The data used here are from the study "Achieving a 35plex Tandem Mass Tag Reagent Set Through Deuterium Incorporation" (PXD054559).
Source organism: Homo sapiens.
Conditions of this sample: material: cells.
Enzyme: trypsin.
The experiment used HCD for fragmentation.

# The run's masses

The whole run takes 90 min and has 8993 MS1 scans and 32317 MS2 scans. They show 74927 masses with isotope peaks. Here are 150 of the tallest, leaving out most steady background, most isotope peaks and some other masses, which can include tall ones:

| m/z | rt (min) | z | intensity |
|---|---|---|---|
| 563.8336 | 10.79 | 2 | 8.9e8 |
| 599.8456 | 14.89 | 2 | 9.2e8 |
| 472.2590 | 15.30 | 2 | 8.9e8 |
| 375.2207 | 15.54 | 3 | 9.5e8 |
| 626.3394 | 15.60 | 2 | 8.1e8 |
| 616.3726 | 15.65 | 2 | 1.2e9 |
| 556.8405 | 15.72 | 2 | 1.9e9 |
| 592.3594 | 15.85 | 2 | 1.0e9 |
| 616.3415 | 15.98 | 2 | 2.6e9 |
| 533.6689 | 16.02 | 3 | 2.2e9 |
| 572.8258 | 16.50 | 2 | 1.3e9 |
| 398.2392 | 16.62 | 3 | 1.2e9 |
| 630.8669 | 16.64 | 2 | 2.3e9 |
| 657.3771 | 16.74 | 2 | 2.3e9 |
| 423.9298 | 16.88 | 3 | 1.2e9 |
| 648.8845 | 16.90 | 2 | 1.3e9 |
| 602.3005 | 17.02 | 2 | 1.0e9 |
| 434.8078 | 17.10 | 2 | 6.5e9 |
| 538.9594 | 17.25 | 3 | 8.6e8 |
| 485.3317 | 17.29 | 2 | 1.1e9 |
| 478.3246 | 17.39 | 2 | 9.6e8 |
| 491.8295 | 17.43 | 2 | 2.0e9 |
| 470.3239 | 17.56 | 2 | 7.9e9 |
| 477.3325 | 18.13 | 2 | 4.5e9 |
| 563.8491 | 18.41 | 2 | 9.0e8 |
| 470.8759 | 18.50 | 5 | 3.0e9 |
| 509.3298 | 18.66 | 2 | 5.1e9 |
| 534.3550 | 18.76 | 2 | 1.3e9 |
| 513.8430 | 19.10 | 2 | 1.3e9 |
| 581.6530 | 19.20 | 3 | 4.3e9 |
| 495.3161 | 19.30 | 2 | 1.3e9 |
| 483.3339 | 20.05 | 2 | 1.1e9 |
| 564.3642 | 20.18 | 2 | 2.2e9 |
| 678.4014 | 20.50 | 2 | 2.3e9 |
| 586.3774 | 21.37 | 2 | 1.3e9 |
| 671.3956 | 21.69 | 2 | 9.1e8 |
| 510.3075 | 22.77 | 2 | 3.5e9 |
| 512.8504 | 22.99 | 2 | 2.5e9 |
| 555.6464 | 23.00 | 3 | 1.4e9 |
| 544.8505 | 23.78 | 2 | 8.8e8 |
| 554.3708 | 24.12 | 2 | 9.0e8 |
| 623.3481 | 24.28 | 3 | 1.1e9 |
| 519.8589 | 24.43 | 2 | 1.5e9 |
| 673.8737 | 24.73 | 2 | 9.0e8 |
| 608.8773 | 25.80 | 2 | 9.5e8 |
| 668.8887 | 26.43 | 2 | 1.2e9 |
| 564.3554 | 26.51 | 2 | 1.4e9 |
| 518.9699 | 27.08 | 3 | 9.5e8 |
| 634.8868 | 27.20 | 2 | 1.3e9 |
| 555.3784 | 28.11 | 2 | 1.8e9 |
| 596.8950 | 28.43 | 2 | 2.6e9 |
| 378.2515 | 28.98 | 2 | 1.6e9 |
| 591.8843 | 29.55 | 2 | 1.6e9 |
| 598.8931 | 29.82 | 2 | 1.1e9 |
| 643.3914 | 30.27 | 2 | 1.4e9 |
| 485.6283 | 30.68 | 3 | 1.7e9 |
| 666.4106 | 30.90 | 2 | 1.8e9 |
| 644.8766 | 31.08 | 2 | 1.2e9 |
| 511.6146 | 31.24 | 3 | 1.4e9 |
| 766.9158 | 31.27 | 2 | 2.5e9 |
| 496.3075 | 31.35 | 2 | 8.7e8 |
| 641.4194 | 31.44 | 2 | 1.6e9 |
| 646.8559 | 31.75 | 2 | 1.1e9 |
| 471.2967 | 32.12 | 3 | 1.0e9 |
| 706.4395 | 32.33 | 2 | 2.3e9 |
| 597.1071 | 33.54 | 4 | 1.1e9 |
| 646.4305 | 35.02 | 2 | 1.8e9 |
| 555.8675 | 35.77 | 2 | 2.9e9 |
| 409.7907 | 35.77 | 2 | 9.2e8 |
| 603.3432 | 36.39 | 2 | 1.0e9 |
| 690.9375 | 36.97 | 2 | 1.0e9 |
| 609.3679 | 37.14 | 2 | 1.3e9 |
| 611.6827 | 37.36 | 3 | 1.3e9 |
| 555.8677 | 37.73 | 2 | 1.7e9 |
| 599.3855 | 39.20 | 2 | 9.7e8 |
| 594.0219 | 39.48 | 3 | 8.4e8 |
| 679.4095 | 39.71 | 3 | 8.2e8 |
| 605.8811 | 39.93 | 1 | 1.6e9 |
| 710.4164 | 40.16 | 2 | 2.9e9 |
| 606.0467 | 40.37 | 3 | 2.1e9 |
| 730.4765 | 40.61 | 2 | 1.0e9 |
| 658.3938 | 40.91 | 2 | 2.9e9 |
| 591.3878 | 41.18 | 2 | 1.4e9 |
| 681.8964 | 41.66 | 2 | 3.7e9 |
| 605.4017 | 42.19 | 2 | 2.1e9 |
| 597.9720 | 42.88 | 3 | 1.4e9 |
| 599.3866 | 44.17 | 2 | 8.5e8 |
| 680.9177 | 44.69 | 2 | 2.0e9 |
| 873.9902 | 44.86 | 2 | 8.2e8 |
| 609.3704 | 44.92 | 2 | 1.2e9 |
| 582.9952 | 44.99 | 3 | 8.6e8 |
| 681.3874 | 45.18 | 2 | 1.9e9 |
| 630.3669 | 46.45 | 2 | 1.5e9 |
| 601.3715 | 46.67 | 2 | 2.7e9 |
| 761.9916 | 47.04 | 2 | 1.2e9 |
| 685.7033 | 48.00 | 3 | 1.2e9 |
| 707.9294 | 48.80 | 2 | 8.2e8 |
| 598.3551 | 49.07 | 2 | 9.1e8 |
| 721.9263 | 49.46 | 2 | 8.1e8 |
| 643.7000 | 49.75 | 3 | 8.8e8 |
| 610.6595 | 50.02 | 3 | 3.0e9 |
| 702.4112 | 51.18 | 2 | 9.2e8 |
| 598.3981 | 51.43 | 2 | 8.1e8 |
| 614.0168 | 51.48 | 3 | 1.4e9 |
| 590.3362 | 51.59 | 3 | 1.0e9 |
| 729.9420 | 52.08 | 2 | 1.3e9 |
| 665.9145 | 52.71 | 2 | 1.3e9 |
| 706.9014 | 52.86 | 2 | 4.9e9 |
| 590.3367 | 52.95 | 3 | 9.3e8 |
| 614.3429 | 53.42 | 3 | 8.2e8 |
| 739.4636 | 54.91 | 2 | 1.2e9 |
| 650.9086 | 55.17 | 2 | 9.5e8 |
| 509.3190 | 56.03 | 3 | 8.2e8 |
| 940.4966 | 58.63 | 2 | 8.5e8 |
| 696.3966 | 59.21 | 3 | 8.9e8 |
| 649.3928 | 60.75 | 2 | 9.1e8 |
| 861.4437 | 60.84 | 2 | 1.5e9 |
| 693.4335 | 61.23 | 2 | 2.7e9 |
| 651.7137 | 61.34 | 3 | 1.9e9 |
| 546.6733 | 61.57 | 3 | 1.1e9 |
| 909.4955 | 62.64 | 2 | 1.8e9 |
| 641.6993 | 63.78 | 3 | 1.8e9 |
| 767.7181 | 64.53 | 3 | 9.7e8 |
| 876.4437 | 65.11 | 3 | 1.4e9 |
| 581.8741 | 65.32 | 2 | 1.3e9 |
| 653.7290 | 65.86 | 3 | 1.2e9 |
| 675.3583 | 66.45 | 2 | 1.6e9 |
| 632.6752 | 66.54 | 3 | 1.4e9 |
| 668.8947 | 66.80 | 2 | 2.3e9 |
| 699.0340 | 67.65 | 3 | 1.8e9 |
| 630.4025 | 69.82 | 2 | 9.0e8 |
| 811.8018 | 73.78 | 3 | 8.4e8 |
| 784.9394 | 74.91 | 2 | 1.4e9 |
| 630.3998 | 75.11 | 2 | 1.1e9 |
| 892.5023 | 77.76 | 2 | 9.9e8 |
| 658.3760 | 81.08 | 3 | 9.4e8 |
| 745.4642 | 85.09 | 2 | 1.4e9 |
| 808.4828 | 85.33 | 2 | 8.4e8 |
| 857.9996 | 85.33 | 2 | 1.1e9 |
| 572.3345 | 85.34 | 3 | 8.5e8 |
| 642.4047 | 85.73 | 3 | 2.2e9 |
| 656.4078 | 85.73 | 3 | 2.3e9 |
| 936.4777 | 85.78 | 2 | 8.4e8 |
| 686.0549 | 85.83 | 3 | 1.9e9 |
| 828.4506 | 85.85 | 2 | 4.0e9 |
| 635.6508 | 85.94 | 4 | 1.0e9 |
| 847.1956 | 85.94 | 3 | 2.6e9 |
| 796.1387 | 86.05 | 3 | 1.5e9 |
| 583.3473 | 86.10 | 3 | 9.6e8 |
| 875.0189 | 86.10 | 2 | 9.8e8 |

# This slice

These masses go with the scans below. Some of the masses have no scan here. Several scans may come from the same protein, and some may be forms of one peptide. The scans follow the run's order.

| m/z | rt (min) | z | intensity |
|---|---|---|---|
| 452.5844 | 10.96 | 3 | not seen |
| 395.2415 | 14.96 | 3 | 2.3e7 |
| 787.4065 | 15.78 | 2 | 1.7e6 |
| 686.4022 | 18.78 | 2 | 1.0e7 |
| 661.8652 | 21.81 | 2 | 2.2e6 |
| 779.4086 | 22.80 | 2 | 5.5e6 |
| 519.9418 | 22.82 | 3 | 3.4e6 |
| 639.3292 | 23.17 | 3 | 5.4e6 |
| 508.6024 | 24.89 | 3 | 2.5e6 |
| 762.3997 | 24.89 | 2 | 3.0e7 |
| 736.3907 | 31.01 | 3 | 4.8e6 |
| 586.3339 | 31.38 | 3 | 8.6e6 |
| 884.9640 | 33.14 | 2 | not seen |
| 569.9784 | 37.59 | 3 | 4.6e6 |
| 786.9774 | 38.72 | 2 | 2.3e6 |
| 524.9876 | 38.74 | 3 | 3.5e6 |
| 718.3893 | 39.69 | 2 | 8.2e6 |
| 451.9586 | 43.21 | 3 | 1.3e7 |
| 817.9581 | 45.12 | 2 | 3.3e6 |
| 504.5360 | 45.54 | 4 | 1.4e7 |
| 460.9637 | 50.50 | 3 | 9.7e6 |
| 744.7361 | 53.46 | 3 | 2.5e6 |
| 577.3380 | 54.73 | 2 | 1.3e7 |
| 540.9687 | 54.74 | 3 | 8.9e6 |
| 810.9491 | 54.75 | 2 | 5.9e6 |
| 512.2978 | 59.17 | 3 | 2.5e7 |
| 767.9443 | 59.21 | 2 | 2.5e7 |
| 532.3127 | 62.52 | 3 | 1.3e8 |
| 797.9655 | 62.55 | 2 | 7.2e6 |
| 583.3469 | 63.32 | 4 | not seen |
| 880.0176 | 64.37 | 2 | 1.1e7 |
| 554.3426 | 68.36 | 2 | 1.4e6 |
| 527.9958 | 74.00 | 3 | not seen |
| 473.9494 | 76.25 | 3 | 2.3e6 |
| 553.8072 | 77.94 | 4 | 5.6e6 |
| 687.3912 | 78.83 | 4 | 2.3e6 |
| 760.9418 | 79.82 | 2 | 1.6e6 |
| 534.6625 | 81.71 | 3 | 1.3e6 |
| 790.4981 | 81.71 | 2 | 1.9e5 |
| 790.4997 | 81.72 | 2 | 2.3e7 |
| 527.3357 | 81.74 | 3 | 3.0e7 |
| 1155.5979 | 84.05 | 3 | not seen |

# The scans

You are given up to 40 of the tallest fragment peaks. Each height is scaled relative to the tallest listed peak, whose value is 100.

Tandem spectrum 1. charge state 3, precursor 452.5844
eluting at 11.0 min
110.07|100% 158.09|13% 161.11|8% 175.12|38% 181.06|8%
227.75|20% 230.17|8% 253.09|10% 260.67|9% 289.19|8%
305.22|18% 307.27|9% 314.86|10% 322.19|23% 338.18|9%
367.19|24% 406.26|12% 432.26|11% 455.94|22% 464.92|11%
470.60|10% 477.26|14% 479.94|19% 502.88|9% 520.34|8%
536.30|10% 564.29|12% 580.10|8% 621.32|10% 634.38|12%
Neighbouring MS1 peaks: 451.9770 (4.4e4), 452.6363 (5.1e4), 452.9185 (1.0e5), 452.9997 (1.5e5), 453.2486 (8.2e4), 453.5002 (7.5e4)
Top candidate: no confident match

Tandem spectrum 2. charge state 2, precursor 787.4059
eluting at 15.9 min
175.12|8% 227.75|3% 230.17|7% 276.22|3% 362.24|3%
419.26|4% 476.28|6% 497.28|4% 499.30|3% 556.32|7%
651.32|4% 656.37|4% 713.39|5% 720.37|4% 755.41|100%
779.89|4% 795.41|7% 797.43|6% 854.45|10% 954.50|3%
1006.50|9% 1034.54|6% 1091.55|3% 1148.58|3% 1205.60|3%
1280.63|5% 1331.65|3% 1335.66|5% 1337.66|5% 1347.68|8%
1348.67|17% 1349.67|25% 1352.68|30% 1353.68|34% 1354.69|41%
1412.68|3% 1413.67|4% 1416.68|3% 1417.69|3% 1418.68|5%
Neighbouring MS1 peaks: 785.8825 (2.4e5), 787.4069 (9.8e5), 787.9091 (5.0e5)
Top candidate: (+304.21)-GGGPM(+15.99)GPGSGPNLR
Est. probability: 90%
Protein: Decreased expression in renal and prostate cancer protein (DERPC, P0CG12)
Assignments:
175.12 y1
362.24 b1
419.26 b2
476.28 b3
499.30 y4
556.32 y5
656.37 b5-CH4SO
713.39 b6-CH4SO
720.37 b5
755.41 precursor-CH4SO++
797.43 y8
854.45 y9
954.50 b9-CH4SO
1034.54 y11-CH4SO
1148.58 y13-CH4SO

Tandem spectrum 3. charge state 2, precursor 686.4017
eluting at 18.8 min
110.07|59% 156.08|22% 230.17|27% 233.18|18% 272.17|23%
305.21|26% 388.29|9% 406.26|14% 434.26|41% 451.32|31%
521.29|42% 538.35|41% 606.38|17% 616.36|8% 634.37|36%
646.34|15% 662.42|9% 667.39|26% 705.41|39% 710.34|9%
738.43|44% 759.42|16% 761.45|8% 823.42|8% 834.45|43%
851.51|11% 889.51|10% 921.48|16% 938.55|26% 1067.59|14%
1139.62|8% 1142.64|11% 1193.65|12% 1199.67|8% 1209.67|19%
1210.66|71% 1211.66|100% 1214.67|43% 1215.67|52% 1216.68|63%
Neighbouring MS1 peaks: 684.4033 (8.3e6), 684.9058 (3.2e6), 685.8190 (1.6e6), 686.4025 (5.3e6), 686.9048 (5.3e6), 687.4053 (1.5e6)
Top candidate: (+304.21)-ESIAESK(+304.21)
Est. probability: 99%
Protein: Protein O-GlcNAcase (OGA, O60502)
Assignments:
305.21 tag ion
406.26 a1
434.26 b1
451.32 y1
521.29 b2
538.35 y2
606.38 a3
616.36 b3-H2O
634.37 b3
667.39 y3
705.41 b4
738.43 y4
834.45 b5
851.51 y5
921.48 b6
938.55 y6

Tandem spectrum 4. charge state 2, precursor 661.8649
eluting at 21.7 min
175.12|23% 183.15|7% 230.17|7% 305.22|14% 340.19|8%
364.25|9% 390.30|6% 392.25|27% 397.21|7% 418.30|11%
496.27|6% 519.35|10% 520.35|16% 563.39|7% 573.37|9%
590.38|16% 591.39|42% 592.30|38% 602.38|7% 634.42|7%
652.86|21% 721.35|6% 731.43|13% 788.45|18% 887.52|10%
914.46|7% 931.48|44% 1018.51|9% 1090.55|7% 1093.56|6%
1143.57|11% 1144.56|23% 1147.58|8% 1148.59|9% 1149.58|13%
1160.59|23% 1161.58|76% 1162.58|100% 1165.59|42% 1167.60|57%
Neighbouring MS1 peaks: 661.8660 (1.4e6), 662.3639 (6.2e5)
Top candidate: (+304.21)-SPLEGVSSSR
Est. probability: 99%
Protein: Deoxyguanosine kinase, mitochondrial (DGUOK, Q16854)
Assignments:
175.12 y1
305.22 tag ion
340.19 internal PLE
364.25 a1
392.25 b1
397.21 internal PLEG
496.27 internal PLEGV
592.30 y6
602.38 b3
652.86 precursor-H2O++
721.35 y7
731.43 b4
788.45 b5
887.52 b6
914.46 y9-NH3
931.48 y9

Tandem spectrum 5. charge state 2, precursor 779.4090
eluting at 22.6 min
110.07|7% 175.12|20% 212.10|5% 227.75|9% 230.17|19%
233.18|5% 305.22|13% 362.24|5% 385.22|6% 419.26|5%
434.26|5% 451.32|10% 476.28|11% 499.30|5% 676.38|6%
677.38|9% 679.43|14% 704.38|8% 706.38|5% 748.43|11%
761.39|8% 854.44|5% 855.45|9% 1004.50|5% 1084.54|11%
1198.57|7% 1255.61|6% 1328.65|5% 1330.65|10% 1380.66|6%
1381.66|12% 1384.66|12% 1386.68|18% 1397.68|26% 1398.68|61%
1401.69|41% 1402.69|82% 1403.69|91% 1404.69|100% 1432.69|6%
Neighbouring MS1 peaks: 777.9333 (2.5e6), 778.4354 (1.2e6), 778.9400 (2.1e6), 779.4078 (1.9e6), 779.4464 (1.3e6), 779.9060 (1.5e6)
Against scan 2, this peptide measures about 15.99 Da lighter. The peaks in common include that scan's b1, b2, b3, y1, y4 and y9. Moved by the same mass: scan 2's b5 to 704.38.
Top candidate: (+304.21)-GGGPMGPGSGPNLR
Est. probability: 90%
Protein: Decreased expression in renal and prostate cancer protein (DERPC, P0CG12)
Assignments:
175.12 y1
305.22 tag ion
362.24 b1
385.22 y3-NH3
419.26 b2
476.28 b3
499.30 y4
676.38 a5
704.38 b5
761.39 b6
854.44 y9

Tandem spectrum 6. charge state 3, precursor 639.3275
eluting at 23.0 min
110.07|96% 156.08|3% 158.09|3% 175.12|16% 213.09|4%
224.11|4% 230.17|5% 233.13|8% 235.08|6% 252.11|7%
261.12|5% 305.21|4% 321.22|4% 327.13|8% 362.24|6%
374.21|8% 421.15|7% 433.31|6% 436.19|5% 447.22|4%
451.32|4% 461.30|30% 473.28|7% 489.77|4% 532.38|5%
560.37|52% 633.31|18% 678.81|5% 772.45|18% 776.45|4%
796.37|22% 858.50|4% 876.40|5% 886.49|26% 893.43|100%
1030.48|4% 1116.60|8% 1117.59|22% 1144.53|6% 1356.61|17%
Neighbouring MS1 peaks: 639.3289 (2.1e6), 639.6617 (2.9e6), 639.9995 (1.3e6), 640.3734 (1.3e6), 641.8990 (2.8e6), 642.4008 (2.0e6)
Top candidate: (+304.21)-GVVPDNHPYC(+57.02)VGAAR
Est. probability: 90%
Protein: 2-hydroxyacyl-CoA lyase 1 (HACL1, Q9UJ83)
Assignments:
110.07 Imm-H
158.09 y1-NH3
175.12 y1
213.09 internal PD
224.11 internal NH-CO
233.13 internal PY-CO
252.11 internal NH
261.12 internal PY
305.21 tag ion
327.13 internal PDN
362.24 b1
374.21 y4
421.15 internal PYC(+57.02)
433.31 a2
447.22 y8++
461.30 b2
473.28 y5
532.38 a3
560.37 b3
633.31 y6
678.81 y12++
772.45 b5
796.37 y7
858.50 a6
876.40 y8-NH3
886.49 b6
893.43 y8
1030.48 y9
1144.53 y10
1356.61 y12

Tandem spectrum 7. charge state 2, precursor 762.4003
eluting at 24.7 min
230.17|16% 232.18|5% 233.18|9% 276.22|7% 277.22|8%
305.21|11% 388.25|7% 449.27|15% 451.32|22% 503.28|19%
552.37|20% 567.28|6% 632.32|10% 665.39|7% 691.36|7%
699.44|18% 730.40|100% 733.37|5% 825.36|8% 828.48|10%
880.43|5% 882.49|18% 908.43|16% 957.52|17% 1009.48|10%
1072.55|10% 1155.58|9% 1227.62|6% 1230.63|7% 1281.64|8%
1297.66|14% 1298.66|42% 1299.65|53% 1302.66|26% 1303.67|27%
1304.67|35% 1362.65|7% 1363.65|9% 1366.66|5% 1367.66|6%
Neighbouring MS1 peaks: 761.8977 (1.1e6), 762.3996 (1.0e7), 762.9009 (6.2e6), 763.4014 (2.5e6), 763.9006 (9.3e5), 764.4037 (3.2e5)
Top candidate: (+304.21)-M(+15.99)DEEFTK(+304.21)
Est. probability: 99%
Protein: Eukaryotic translation initiation factor 3 subunit C-like protein (EIF3CL, B5ME19) (or a close relative)
Assignments:
305.21 tag ion
451.32 y1
503.28 b2-CH4SO
552.37 y2
567.28 b2
632.32 b3-CH4SO
699.44 y3
730.40 precursor-CH4SO++
825.36 b4
828.48 y4
908.43 b5-CH4SO
957.52 y5
1009.48 b6-CH4SO
1072.55 y6

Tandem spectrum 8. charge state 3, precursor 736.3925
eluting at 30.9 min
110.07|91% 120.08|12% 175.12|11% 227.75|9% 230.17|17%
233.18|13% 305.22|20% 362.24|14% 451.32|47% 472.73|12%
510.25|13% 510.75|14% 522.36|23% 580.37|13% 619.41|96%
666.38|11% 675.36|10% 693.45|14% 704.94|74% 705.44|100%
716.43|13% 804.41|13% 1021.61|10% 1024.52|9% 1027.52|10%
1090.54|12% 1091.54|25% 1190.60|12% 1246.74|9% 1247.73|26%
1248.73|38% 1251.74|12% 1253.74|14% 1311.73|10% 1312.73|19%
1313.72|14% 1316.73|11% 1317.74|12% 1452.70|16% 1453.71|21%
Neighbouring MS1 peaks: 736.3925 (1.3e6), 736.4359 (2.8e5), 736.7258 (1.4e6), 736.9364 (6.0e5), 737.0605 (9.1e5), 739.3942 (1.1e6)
Top candidate: (+304.21)-GPSEETGGAVFDHPAK(+304.21)
Est. probability: 90%
Protein: Cyclin-T1 (CCNT1, O60563)
Assignments:
110.07 Imm-H
120.08 Imm-F
305.22 tag ion
362.24 b1
451.32 y1
522.36 y2
619.41 y3
675.36 b4
804.41 b5
1090.54 b9

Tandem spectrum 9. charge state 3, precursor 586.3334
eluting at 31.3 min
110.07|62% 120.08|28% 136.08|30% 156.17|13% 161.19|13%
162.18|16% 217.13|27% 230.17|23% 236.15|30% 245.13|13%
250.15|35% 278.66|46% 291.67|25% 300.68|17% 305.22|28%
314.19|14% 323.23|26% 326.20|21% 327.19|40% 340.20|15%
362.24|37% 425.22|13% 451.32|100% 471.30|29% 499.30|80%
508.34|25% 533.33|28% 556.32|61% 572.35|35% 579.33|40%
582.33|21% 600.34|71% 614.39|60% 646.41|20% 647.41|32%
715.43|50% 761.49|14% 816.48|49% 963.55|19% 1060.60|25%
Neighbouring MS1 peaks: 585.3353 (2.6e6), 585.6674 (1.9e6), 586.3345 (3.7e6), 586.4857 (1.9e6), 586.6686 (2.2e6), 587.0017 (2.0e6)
Top candidate: (+304.21)-GHTPPFTTYK(+304.21)
Est. probability: 99%
Protein: Zinc finger C3H1 domain-containing protein (ZFC3H1, O60293)
Assignments:
110.07 Imm-H
120.08 Imm-F
136.08 Imm-Y
217.13 internal PF-CO
245.13 internal PF
250.15 b2++
291.67 b3-H2O++
300.68 b3++
305.22 tag ion
340.20 b4-H2O++
362.24 b1
451.32 y1
471.30 a2
499.30 b2
572.35 a3
579.33 y7++
582.33 b3-H2O
600.34 b3
614.39 y2
715.43 y3
816.48 y4
963.55 y5
1060.60 y6

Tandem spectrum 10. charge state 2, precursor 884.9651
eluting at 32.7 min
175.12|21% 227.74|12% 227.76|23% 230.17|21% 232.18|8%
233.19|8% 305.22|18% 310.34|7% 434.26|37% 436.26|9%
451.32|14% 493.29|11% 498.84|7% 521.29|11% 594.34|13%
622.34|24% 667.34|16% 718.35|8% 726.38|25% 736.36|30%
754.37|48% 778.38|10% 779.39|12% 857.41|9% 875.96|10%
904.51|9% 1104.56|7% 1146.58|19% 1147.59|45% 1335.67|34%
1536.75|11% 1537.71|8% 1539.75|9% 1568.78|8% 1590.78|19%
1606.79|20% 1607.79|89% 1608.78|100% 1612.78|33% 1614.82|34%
Top candidate: unknown

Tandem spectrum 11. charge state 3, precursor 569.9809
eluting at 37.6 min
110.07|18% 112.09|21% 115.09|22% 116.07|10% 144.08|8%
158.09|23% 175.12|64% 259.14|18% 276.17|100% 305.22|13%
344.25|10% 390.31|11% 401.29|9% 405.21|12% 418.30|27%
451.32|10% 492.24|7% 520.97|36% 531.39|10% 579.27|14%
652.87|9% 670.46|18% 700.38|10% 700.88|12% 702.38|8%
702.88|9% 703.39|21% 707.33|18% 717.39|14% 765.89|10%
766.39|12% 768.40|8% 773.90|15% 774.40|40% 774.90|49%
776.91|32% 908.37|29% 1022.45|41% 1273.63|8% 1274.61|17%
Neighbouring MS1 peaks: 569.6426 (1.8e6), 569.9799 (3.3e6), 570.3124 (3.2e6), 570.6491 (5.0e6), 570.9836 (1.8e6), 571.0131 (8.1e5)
Top candidate: unassigned

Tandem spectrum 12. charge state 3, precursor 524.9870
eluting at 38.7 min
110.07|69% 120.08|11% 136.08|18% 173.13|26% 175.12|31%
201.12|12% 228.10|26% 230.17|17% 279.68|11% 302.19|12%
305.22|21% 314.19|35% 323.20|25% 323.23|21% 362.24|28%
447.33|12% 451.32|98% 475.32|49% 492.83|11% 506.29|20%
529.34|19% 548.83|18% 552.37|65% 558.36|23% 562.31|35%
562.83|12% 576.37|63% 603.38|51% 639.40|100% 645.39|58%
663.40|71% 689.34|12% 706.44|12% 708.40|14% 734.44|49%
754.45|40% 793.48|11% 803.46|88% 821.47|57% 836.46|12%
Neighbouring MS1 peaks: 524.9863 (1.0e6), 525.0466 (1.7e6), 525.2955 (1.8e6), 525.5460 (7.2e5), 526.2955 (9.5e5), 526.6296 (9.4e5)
Top candidate: (+304.21)-GLTSASLSTK(+304.21)
Est. probability: 99%
Protein: Pituitary homeobox 2 (PITX2, Q99697)
Assignments:
173.13 internal SL-CO
201.12 internal SL
305.22 tag ion
362.24 b1
447.33 a2
451.32 y1
475.32 b2
552.37 y2
558.36 b3-H2O
576.37 b3
639.40 y3
645.39 b4-H2O
663.40 b4
706.44 a5
734.44 b5
793.48 a6
803.46 b6-H2O
821.47 b6

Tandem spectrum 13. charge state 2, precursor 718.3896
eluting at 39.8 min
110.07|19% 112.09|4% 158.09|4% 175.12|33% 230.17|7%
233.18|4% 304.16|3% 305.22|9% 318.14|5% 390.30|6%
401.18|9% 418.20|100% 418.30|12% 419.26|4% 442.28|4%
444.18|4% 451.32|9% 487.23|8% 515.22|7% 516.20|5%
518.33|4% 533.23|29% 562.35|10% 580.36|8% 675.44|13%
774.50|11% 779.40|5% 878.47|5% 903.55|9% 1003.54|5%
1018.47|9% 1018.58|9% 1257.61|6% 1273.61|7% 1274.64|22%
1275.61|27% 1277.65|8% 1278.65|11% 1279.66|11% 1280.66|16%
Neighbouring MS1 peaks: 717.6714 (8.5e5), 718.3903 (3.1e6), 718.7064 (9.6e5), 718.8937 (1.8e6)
Top candidate: (+304.21)-LGSLVEN(+0.98)NER
Est. probability: 99%
Protein: Eukaryotic translation initiation factor 3 subunit C-like protein (EIF3CL, B5ME19) (or a close relative)
Assignments:
112.09 Imm-R-NH3
158.09 y1-NH3
175.12 y1
304.16 y2
305.22 tag ion
390.30 a1
401.18 y3-NH3
418.20 y3
418.30 b1
515.22 y4-H2O
516.20 y4-NH3
533.23 y4
562.35 b3
675.44 b4
774.50 b5
903.55 b6
1018.47 y9
1018.58 b7

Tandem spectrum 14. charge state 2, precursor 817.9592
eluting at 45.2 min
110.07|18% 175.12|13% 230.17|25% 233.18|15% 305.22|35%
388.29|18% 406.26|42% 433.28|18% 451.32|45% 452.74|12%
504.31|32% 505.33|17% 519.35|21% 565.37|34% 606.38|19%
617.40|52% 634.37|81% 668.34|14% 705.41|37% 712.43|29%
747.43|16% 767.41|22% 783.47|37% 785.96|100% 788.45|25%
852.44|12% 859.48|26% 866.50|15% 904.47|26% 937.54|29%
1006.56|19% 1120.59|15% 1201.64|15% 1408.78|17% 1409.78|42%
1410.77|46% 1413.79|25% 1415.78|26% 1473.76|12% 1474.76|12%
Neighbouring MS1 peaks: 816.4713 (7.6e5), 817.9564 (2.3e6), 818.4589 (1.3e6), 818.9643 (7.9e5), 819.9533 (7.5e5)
Top candidate: (+304.21)-TLDAM(+15.99)AFNK(+304.21)
Est. probability: 99%
Protein: Beta-hexosaminidase subunit beta (HEXB, P07686)
Assignments:
305.22 tag ion
406.26 b1
451.32 y1
519.35 b2
565.37 y2
606.38 a3
634.37 b3
705.41 b4
712.43 y3
783.47 y4
785.96 precursor-CH4SO++
788.45 b5-CH4SO
852.44 b5
859.48 b6-CH4SO
866.50 y5-CH4SO
937.54 y6-CH4SO
1006.56 b7-CH4SO
1120.59 b8-CH4SO

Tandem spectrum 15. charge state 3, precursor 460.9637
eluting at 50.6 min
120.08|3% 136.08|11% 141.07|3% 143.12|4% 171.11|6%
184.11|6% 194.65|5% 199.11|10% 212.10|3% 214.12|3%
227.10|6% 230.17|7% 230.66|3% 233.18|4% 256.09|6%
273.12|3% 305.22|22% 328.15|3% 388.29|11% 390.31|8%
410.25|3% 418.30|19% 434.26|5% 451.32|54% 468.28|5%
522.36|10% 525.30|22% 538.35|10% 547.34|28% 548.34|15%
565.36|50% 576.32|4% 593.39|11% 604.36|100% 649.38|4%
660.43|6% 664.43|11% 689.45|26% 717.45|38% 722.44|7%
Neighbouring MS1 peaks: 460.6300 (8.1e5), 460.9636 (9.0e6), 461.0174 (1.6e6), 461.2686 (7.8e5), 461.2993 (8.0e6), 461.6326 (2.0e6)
Top candidate: (+304.21)-LEGIVNK(+304.21)
Est. probability: 99%
Protein: 26S proteasome non-ATPase regulatory subunit 1 (PSMD1, Q99460)
Assignments:
143.12 internal GI-CO
171.11 internal GI
214.12 internal VN
305.22 tag ion
390.31 a1
418.30 b1
451.32 y1
547.34 b2
548.34 y2-NH3
565.36 y2
604.36 b3
664.43 y3
689.45 a4
717.45 b4

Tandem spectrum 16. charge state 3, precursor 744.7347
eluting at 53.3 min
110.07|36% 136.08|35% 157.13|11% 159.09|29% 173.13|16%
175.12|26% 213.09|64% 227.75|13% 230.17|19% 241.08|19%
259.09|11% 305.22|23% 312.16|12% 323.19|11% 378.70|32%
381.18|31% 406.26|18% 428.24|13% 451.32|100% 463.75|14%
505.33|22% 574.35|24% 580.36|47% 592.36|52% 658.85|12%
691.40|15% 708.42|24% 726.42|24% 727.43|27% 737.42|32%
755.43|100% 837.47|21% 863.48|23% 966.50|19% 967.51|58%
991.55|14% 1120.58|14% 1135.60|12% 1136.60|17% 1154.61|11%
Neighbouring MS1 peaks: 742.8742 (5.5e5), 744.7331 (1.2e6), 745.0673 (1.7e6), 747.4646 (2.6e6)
Top candidate: (+304.21)-TVSYPDVSLEEQEK(+304.21)
Est. probability: 99%
Protein: Ski-like protein (SKIL, P12757)
Assignments:
136.08 Imm-Y
213.09 internal PD
241.08 internal EE-H2O
259.09 internal EE
305.22 tag ion
312.16 internal PDV
406.26 b1
451.32 y1
505.33 b2
574.35 b3-H2O
580.36 y2
592.36 b3
691.40 y3-NH3
708.42 y3
727.43 a4
737.42 b4-H2O
755.43 b4
837.47 y4
966.50 y5
967.51 b6
1135.60 b8-H2O

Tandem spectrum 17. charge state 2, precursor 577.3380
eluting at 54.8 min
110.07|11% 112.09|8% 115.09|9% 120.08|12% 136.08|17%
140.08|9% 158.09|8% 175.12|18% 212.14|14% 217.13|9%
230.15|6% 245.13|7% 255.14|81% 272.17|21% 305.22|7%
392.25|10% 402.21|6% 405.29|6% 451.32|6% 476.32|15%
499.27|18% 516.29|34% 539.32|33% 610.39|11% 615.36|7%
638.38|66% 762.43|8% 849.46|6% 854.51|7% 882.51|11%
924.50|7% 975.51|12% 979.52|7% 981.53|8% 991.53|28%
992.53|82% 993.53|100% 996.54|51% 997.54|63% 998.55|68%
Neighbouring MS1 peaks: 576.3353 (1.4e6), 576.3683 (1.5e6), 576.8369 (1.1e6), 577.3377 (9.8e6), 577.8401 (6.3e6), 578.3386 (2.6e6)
Top candidate: (+304.21)-SFVPFPR
Est. probability: 99%
Protein: Decreased expression in renal and prostate cancer protein (DERPC, P0CG12)
Assignments:
112.09 Imm-R-NH3
120.08 Imm-F
158.09 y1-NH3
175.12 y1
255.14 y2-NH3
272.17 y2
305.22 tag ion
392.25 b1
402.21 y3-NH3
499.27 y4-NH3
516.29 y4
539.32 b2
610.39 a3
615.36 y5
638.38 b3
762.43 y6
854.51 a5
882.51 b5

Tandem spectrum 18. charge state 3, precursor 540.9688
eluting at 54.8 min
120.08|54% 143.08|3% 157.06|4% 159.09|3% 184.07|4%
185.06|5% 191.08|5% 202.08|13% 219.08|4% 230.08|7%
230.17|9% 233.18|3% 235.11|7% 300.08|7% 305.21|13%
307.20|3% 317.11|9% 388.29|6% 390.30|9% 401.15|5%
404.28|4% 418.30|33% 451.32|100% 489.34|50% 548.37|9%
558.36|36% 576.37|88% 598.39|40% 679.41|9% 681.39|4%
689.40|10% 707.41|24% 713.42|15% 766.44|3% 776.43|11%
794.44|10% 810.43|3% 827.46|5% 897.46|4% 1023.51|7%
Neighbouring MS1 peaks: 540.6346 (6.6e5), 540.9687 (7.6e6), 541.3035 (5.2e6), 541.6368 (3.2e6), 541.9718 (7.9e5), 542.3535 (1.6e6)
Top candidate: (+304.21)-LASMSNDFK(+304.21)
Est. probability: 99%
Protein: Syntaxin-5 (STX5, Q13190)
Assignments:
120.08 Imm-F
184.07 internal SN-H2O
191.08 internal SM-CO
202.08 internal SN
219.08 internal SM
230.08 internal ND
305.21 tag ion
317.11 internal SND
390.30 a1
418.30 b1
451.32 y1
489.34 b2
548.37 a3
558.36 b3-H2O
576.37 b3
598.39 y2
679.41 a4
689.40 b4-H2O
707.41 b4
713.42 y3
766.44 a5
776.43 b5-H2O
794.44 b5
810.43 y4-NH3
827.46 y4
897.46 y5-NH3
1023.51 b7

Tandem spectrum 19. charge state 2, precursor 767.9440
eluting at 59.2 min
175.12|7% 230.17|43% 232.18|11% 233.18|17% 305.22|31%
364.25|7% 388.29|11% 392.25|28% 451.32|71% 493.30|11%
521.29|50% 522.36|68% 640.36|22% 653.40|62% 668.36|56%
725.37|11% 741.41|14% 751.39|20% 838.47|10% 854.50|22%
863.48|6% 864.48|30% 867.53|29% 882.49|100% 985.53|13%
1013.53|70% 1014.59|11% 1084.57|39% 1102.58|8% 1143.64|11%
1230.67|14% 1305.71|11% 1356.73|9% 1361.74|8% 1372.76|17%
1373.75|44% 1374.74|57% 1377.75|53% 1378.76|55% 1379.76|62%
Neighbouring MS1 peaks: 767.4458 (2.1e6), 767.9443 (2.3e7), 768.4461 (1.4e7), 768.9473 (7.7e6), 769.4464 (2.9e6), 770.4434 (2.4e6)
Top candidate: (+304.21)-SEFTLMAK(+304.21)
Est. probability: 99%
Protein: Syntaxin-5 (STX5, Q13190)
Assignments:
305.22 tag ion
364.25 a1
392.25 b1
451.32 y1
493.30 a2
521.29 b2
522.36 y2
640.36 a3
653.40 y3
668.36 b3
751.39 b4-H2O
854.50 a5
864.48 b5-H2O
867.53 y5
882.49 b5
985.53 a6
1013.53 b6
1014.59 y6
1084.57 b7
1143.64 y7

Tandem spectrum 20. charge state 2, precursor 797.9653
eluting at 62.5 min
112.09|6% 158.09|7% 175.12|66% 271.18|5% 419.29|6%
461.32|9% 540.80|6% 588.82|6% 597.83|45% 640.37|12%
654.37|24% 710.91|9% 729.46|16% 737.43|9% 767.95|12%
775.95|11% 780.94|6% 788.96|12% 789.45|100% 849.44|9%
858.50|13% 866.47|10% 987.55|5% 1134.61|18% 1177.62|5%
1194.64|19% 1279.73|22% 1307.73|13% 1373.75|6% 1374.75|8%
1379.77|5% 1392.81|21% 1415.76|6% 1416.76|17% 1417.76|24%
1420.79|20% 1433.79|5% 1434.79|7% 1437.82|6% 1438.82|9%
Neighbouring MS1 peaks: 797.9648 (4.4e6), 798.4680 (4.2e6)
Top candidate: (+304.21)-RFEELTNLIR
Est. probability: 99%
Protein: Eukaryotic translation initiation factor 3 subunit C-like protein (EIF3CL, B5ME19) (or a close relative)
Assignments:
112.09 Imm-R-NH3
158.09 y1-NH3
175.12 y1
271.18 y2-NH3
461.32 b1
540.80 b6++
588.82 b7-H2O++
597.83 b7++
654.37 b8++
710.91 b9++
729.46 y6
737.43 b3
788.96 precursor-H2O++
789.45 precursor-NH3++
849.44 b4-NH3
858.50 y7
866.47 b4
987.55 y8
1134.61 y9
1177.62 b7-NH3
1194.64 b7
1279.73 a8
1307.73 b8

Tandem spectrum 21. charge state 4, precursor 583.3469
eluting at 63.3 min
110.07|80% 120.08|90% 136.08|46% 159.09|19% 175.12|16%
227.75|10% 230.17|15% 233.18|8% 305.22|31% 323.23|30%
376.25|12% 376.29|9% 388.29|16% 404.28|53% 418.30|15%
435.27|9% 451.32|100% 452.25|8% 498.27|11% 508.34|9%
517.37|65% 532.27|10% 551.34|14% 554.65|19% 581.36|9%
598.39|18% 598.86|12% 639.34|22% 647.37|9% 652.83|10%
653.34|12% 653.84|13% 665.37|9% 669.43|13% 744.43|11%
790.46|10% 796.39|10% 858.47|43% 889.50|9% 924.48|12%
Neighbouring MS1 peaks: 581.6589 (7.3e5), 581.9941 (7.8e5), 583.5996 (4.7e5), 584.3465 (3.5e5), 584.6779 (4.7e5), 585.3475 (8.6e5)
Top candidate: no confident match

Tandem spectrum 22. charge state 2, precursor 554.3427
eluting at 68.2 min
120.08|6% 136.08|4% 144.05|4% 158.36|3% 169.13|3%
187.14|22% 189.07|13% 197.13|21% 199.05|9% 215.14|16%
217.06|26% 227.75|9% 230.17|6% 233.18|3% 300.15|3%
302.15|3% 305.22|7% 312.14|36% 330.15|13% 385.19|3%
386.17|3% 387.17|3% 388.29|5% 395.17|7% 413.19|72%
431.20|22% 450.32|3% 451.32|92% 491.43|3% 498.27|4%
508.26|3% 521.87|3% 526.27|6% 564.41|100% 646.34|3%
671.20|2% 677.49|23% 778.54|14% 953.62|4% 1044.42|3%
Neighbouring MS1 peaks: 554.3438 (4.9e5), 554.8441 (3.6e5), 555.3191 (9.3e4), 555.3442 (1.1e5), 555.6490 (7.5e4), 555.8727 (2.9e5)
Top candidate: (+42.01)-MSLGLLK(+304.21)
Est. probability: 25%
Other possibilities: anything else [75%]
Protein: Protein FAM167B (FAM167B, Q9BTA0), if the peptide is right
Assignments:
305.22 tag ion
413.19 b4-H2O
431.20 b4
451.32 y1
526.27 b5-H2O
564.41 y2
677.49 y3

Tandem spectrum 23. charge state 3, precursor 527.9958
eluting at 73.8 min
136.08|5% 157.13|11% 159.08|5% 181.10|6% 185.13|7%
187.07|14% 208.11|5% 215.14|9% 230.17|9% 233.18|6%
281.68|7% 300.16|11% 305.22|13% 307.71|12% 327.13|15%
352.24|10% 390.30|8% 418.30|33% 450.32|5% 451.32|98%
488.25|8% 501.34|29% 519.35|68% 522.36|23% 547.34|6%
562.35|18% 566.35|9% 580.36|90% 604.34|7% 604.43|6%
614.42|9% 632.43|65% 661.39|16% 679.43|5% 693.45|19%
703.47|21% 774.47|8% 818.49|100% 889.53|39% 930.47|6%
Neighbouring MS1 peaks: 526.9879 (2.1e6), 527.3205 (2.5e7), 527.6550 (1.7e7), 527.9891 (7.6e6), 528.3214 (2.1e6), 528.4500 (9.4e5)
Top candidate: (+304.21)-LTLADALEK(+304.21)
Est. probability: 99%
Protein: Interferon-related developmental regulator 2 (IFRD2, Q12894)
Assignments:
157.13 internal LA-CO
159.08 internal AD-CO
185.13 internal LA
187.07 internal AD
215.14 internal TL
281.68 y2-H2O++
300.16 internal LAD
305.22 tag ion
390.30 a1
418.30 b1
451.32 y1
501.34 b2-H2O
519.35 b2
562.35 y2-H2O
580.36 y2
604.43 a3
614.42 b3-H2O
632.43 b3
693.45 y3
703.47 b4
818.49 b5
889.53 b6

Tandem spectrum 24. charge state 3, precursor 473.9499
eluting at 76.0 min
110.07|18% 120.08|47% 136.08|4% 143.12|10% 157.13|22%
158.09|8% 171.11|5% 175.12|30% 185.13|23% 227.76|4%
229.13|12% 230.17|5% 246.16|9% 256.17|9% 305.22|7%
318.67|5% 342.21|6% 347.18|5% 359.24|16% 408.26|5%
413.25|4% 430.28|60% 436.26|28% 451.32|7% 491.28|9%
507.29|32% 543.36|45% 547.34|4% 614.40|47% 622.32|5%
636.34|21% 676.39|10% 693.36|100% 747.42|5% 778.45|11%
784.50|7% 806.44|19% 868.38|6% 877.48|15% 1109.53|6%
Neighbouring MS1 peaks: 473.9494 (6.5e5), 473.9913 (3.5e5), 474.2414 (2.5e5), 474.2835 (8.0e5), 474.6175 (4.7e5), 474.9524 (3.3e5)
Top candidate: (+304.21)-MAEGLALALAR
Est. probability: 99%
Protein: Golgin subfamily A member 1 (GOLGA1, Q92805)
Assignments:
143.12 internal GL-CO
157.13 internal LA-CO
158.09 y1-NH3
171.11 internal GL
175.12 y1
185.13 internal LA
229.13 y2-NH3
246.16 y2
256.17 internal ALA
305.22 tag ion
342.21 y3-NH3
359.24 y3
408.26 a1
413.25 y4-NH3
430.28 y4
436.26 b1
507.29 b2
543.36 y5
614.40 y6
636.34 b3
693.36 b4
778.45 a5
784.50 y8
806.44 b5
877.48 b6

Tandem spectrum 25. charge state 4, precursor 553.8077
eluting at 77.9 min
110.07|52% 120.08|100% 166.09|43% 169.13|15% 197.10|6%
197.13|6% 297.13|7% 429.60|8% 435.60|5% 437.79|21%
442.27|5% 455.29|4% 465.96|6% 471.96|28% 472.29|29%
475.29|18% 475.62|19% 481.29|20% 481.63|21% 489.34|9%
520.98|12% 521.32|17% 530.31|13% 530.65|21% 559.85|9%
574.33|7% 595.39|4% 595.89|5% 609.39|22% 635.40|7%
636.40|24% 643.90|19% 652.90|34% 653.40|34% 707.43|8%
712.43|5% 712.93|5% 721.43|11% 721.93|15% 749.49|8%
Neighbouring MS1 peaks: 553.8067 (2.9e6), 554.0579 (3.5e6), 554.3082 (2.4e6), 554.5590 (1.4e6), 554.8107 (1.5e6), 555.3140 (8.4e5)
Top candidate: (+304.21)-HK(+304.21)PFVSHFMPVMF
Est. probability: 99%
Protein: Elongation factor Tu, mitochondrial (TUFM, P49411)
Assignments:
110.07 Imm-H
120.08 Imm-F
166.09 y1
169.13 internal PV-CO
197.13 internal PV
297.13 y2
435.60 b6+++
437.79 b2++
442.27 b1
481.29 b7+++
481.63 b7+++ 13C
530.31 b8+++
530.65 b8+++ 13C
559.85 b4++
609.39 b5++
643.90 b6-H2O++
652.90 b6++
653.40 b6++ 13C
712.43 b7-H2O++
712.93 b7-H2O++ 13C
721.43 b7++
721.93 b7++ 13C

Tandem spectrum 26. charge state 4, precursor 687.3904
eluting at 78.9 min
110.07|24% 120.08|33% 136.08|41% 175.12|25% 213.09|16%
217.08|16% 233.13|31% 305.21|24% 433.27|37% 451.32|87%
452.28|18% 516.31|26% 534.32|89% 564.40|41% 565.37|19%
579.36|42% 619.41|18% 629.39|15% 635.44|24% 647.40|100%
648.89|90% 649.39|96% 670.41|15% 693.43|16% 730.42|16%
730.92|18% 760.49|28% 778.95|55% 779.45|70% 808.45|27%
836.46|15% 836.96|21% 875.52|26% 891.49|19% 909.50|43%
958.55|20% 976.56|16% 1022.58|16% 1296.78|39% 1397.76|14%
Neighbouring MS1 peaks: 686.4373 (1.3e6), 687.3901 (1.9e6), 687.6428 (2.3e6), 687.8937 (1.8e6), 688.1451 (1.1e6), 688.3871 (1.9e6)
Top candidate: (+304.21)-QTIIDTVDPYPMGK(+304.21)PPLPR
Est. probability: 99%
Protein: Isoform 2 of Rap guanine nucleotide exchange factor 2 (RAPGEF2, Q9Y4G8-2)
Assignments:
136.08 Imm-Y
175.12 y1
213.09 internal DP
217.08 internal DT
305.21 tag ion
433.27 b1
516.31 b2-H2O
534.32 b2
579.36 y5
619.41 a3
629.39 b3-H2O
647.40 b3
648.89 y9++
649.39 y9++ 13C
730.42 y10++
730.92 y10++ 13C
760.49 b4
778.95 y11++
779.45 y11++ 13C
836.46 y12++
836.96 y12++ 13C
875.52 b5
958.55 b6-H2O
976.56 b6
1296.78 y9

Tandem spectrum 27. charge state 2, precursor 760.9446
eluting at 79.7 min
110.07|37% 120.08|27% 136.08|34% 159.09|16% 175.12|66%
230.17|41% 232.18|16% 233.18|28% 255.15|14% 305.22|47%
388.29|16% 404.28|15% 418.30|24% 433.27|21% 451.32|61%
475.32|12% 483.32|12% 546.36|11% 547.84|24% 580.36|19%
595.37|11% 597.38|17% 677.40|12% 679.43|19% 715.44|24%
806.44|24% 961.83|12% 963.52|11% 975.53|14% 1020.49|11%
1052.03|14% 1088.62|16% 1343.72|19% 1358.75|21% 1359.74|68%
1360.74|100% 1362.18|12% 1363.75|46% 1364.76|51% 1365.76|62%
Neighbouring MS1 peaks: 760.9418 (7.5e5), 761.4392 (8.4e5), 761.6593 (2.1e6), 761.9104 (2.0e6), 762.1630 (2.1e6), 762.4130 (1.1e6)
Top candidate: (+304.21)-QLMEVSQLLR
Est. probability: 99%
Protein: Centrobin (CNTROB, Q8N137)
Assignments:
175.12 y1
305.22 tag ion
433.27 b1
546.36 b2
677.40 b3
715.44 y6
806.44 b4
975.53 y8
1088.62 y9

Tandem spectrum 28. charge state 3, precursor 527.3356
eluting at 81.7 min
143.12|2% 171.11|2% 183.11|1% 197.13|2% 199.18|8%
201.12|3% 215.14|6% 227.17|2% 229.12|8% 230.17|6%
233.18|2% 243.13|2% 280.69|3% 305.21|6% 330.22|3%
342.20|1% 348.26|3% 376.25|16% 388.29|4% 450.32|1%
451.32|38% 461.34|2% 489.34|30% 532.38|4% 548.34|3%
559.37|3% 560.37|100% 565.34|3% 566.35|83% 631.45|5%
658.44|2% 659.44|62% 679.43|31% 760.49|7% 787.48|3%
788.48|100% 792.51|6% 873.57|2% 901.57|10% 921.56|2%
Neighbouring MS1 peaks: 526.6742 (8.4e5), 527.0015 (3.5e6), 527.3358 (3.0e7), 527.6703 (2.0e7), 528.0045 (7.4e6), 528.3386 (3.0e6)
Top candidate: (+304.21)-ALAVELLDK(+304.21)
Est. probability: 99%
Protein: Mitogen-activated protein kinase kinase kinase kinase 5 (MAP4K5, Q9Y4K4)
Assignments:
143.12 internal AV-CO
171.11 internal AV
199.18 internal LL-CO
201.12 internal VE-CO
215.14 internal EL-CO
227.17 internal LL
229.12 internal VE
243.13 internal EL
305.21 tag ion
342.20 internal VEL
348.26 a1
376.25 b1
451.32 y1
461.34 a2
489.34 b2
532.38 a3
548.34 y2-H2O
560.37 b3
566.35 y2
631.45 a4
659.44 b4
679.43 y3
760.49 a5
788.48 b5
792.51 y4
873.57 a6
901.57 b6
921.56 y5

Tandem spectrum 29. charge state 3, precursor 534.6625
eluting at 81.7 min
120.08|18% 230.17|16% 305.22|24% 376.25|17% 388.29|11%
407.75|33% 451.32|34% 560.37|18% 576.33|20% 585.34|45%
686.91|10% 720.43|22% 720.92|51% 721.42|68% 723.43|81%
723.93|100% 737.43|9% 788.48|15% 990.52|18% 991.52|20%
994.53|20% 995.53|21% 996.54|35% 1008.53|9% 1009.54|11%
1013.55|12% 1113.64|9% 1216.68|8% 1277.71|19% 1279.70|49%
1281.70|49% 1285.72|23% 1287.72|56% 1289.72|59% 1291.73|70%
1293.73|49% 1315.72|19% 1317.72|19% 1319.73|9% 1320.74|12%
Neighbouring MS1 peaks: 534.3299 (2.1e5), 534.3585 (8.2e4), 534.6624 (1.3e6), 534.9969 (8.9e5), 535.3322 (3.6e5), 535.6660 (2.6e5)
Top candidate: (+304.21)-ALAVELLDK(+304.21) with a sodium ion in place of a proton (+21.982 Da) (unlocalised)
Est. probability: 40%
Other possibilities: anything else [60%]
Protein: Mitogen-activated protein kinase kinase kinase kinase 5 (MAP4K5, Q9Y4K4), if the peptide is right
Assignments:
305.22 tag ion
376.25 b1
407.75 y4++
451.32 y1
560.37 b3
788.48 b5
1113.64 y7

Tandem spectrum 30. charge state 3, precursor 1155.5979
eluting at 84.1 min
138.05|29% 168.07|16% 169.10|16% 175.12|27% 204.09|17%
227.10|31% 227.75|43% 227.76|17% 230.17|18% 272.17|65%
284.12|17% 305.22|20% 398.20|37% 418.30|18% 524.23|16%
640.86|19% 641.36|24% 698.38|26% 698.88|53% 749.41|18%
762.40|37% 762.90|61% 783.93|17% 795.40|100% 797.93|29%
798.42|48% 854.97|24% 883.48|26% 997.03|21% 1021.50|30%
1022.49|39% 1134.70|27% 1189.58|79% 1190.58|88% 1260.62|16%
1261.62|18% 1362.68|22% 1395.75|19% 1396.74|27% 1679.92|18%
Top candidate: (+304.21)-RETLFTLDDQALGPELTAPAPEPPAEEPR
Est. probability: 90%
Protein: Conserved oligomeric Golgi complex subunit 8 (COG8, Q96MW5)
Assignments:
175.12 y1
272.17 y2
284.12 internal GPE
305.22 tag ion
398.20 y7++
524.23 internal PPAEE
640.86 b8++
641.36 b8++ 13C
698.38 b9++
762.40 b10++
762.90 b10++ 13C
795.40 y7
797.93 b11++
1021.50 y9
1189.58 y11
1190.58 y11 13C
1260.62 y12
1261.62 y12 13C
1395.75 b9

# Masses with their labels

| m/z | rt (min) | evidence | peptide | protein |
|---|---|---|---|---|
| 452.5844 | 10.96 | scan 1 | unassigned | - |
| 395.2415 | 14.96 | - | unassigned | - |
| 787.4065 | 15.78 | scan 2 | (+304.21)-GGGPM(+15.99)GPGSGPNLR | DERPC |
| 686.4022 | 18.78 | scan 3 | (+304.21)-ESIAESK(+304.21) | OGA |
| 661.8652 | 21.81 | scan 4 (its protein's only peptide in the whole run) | (+304.21)-SPLEGVSSSR | DGUOK (rests on one peptide) |
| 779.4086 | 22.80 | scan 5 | (+304.21)-GGGPMGPGSGPNLR | DERPC |
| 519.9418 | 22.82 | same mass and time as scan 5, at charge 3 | (+304.21)-GGGPMGPGSGPNLR | DERPC |
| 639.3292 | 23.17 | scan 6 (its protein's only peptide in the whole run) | (+304.21)-GVVPDNHPYC(+57.02)VGAAR | HACL1 (rests on one peptide) |
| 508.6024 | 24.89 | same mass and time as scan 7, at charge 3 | (+304.21)-M(+15.99)DEEFTK(+304.21) | EIF3CL (or a close relative) |
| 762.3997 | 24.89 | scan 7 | (+304.21)-M(+15.99)DEEFTK(+304.21) | EIF3CL (or a close relative) |
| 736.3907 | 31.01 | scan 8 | (+304.21)-GPSEETGGAVFDHPAK(+304.21) | CCNT1 |
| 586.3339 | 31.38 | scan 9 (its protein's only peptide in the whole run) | (+304.21)-GHTPPFTTYK(+304.21) | ZFC3H1 (rests on one peptide) |
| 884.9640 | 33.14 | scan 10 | unassigned | - |
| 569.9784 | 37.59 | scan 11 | unassigned | - |
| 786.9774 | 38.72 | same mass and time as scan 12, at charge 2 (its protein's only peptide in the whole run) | (+304.21)-GLTSASLSTK(+304.21) | PITX2 (rests on one peptide) |
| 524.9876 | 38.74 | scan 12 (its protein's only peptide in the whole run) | (+304.21)-GLTSASLSTK(+304.21) | PITX2 (rests on one peptide) |
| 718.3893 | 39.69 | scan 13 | (+304.21)-LGSLVEN(+0.98)NER | EIF3CL (or a close relative) |
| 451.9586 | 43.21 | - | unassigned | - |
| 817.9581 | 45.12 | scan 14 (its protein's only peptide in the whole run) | (+304.21)-TLDAM(+15.99)AFNK(+304.21) | HEXB (rests on one peptide) |
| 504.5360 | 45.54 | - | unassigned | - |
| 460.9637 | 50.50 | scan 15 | (+304.21)-LEGIVNK(+304.21) | PSMD1 |
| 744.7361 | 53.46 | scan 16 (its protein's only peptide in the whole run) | (+304.21)-TVSYPDVSLEEQEK(+304.21) | SKIL (rests on one peptide) |
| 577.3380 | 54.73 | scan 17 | (+304.21)-SFVPFPR | DERPC |
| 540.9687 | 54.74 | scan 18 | (+304.21)-LASMSNDFK(+304.21) | STX5 |
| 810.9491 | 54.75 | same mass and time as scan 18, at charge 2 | (+304.21)-LASMSNDFK(+304.21) | STX5 |
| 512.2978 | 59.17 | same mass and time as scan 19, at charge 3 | (+304.21)-SEFTLMAK(+304.21) | STX5 |
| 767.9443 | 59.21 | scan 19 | (+304.21)-SEFTLMAK(+304.21) | STX5 |
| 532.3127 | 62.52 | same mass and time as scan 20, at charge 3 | (+304.21)-RFEELTNLIR | EIF3CL (or a close relative) |
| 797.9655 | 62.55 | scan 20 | (+304.21)-RFEELTNLIR | EIF3CL (or a close relative) |
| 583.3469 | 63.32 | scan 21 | unassigned | - |
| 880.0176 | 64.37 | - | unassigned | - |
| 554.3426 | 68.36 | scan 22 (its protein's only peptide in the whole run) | (+42.01)-MSLGLLK(+304.21) (only a guess) | FAM167B, if the peptide is right (rests on one peptide) |
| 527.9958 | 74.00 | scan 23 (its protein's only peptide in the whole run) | (+304.21)-LTLADALEK(+304.21) | IFRD2 (rests on one peptide) |
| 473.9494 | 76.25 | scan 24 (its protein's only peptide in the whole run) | (+304.21)-MAEGLALALAR | GOLGA1 (rests on one peptide) |
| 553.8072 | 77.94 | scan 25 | (+304.21)-HK(+304.21)PFVSHFMPVMF | TUFM |
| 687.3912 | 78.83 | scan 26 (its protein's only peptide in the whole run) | (+304.21)-QTIIDTVDPYPMGK(+304.21)PPLPR | RAPGEF2 (rests on one peptide) |
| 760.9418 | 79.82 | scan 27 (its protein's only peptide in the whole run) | (+304.21)-QLMEVSQLLR | CNTROB (rests on one peptide) |
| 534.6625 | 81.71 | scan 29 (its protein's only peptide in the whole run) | (+304.21)-ALAVELLDK(+304.21), carrying a sodium ion in place of a proton (+21.982 Da) at an undetermined site (only a guess) | MAP4K5, if the peptide is right (rests on one peptide) |
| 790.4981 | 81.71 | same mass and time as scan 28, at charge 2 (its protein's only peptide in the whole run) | (+304.21)-ALAVELLDK(+304.21) | MAP4K5 (rests on one peptide) |
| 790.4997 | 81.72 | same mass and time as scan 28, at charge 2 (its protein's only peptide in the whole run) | (+304.21)-ALAVELLDK(+304.21) | MAP4K5 (rests on one peptide) |
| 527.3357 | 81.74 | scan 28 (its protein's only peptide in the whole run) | (+304.21)-ALAVELLDK(+304.21) | MAP4K5 (rests on one peptide) |
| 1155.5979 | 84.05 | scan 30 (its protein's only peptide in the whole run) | (+304.21)-RETLFTLDDQALGPELTAPAPEPPAEEPR | COG8 (rests on one peptide) |

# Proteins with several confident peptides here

- Scans 2, 5 and 17: 2 peptides of Decreased expression in renal and prostate cancer protein (DERPC, P0CG12). These scans cover residues 173-186 and 488-494 of its 524 residues.
- Scans 7, 13 and 20: 3 peptides of Eukaryotic translation initiation factor 3 subunit C-like protein (EIF3CL, B5ME19). These scans cover residues 56-65, 452-458 and 864-873 of its 914 residues. Each could also come from a close relative.
- Scans 18 and 19: 2 peptides of Syntaxin-5 (STX5, Q13190). These scans cover residues 92-99 and 183-191 of its 355 residues.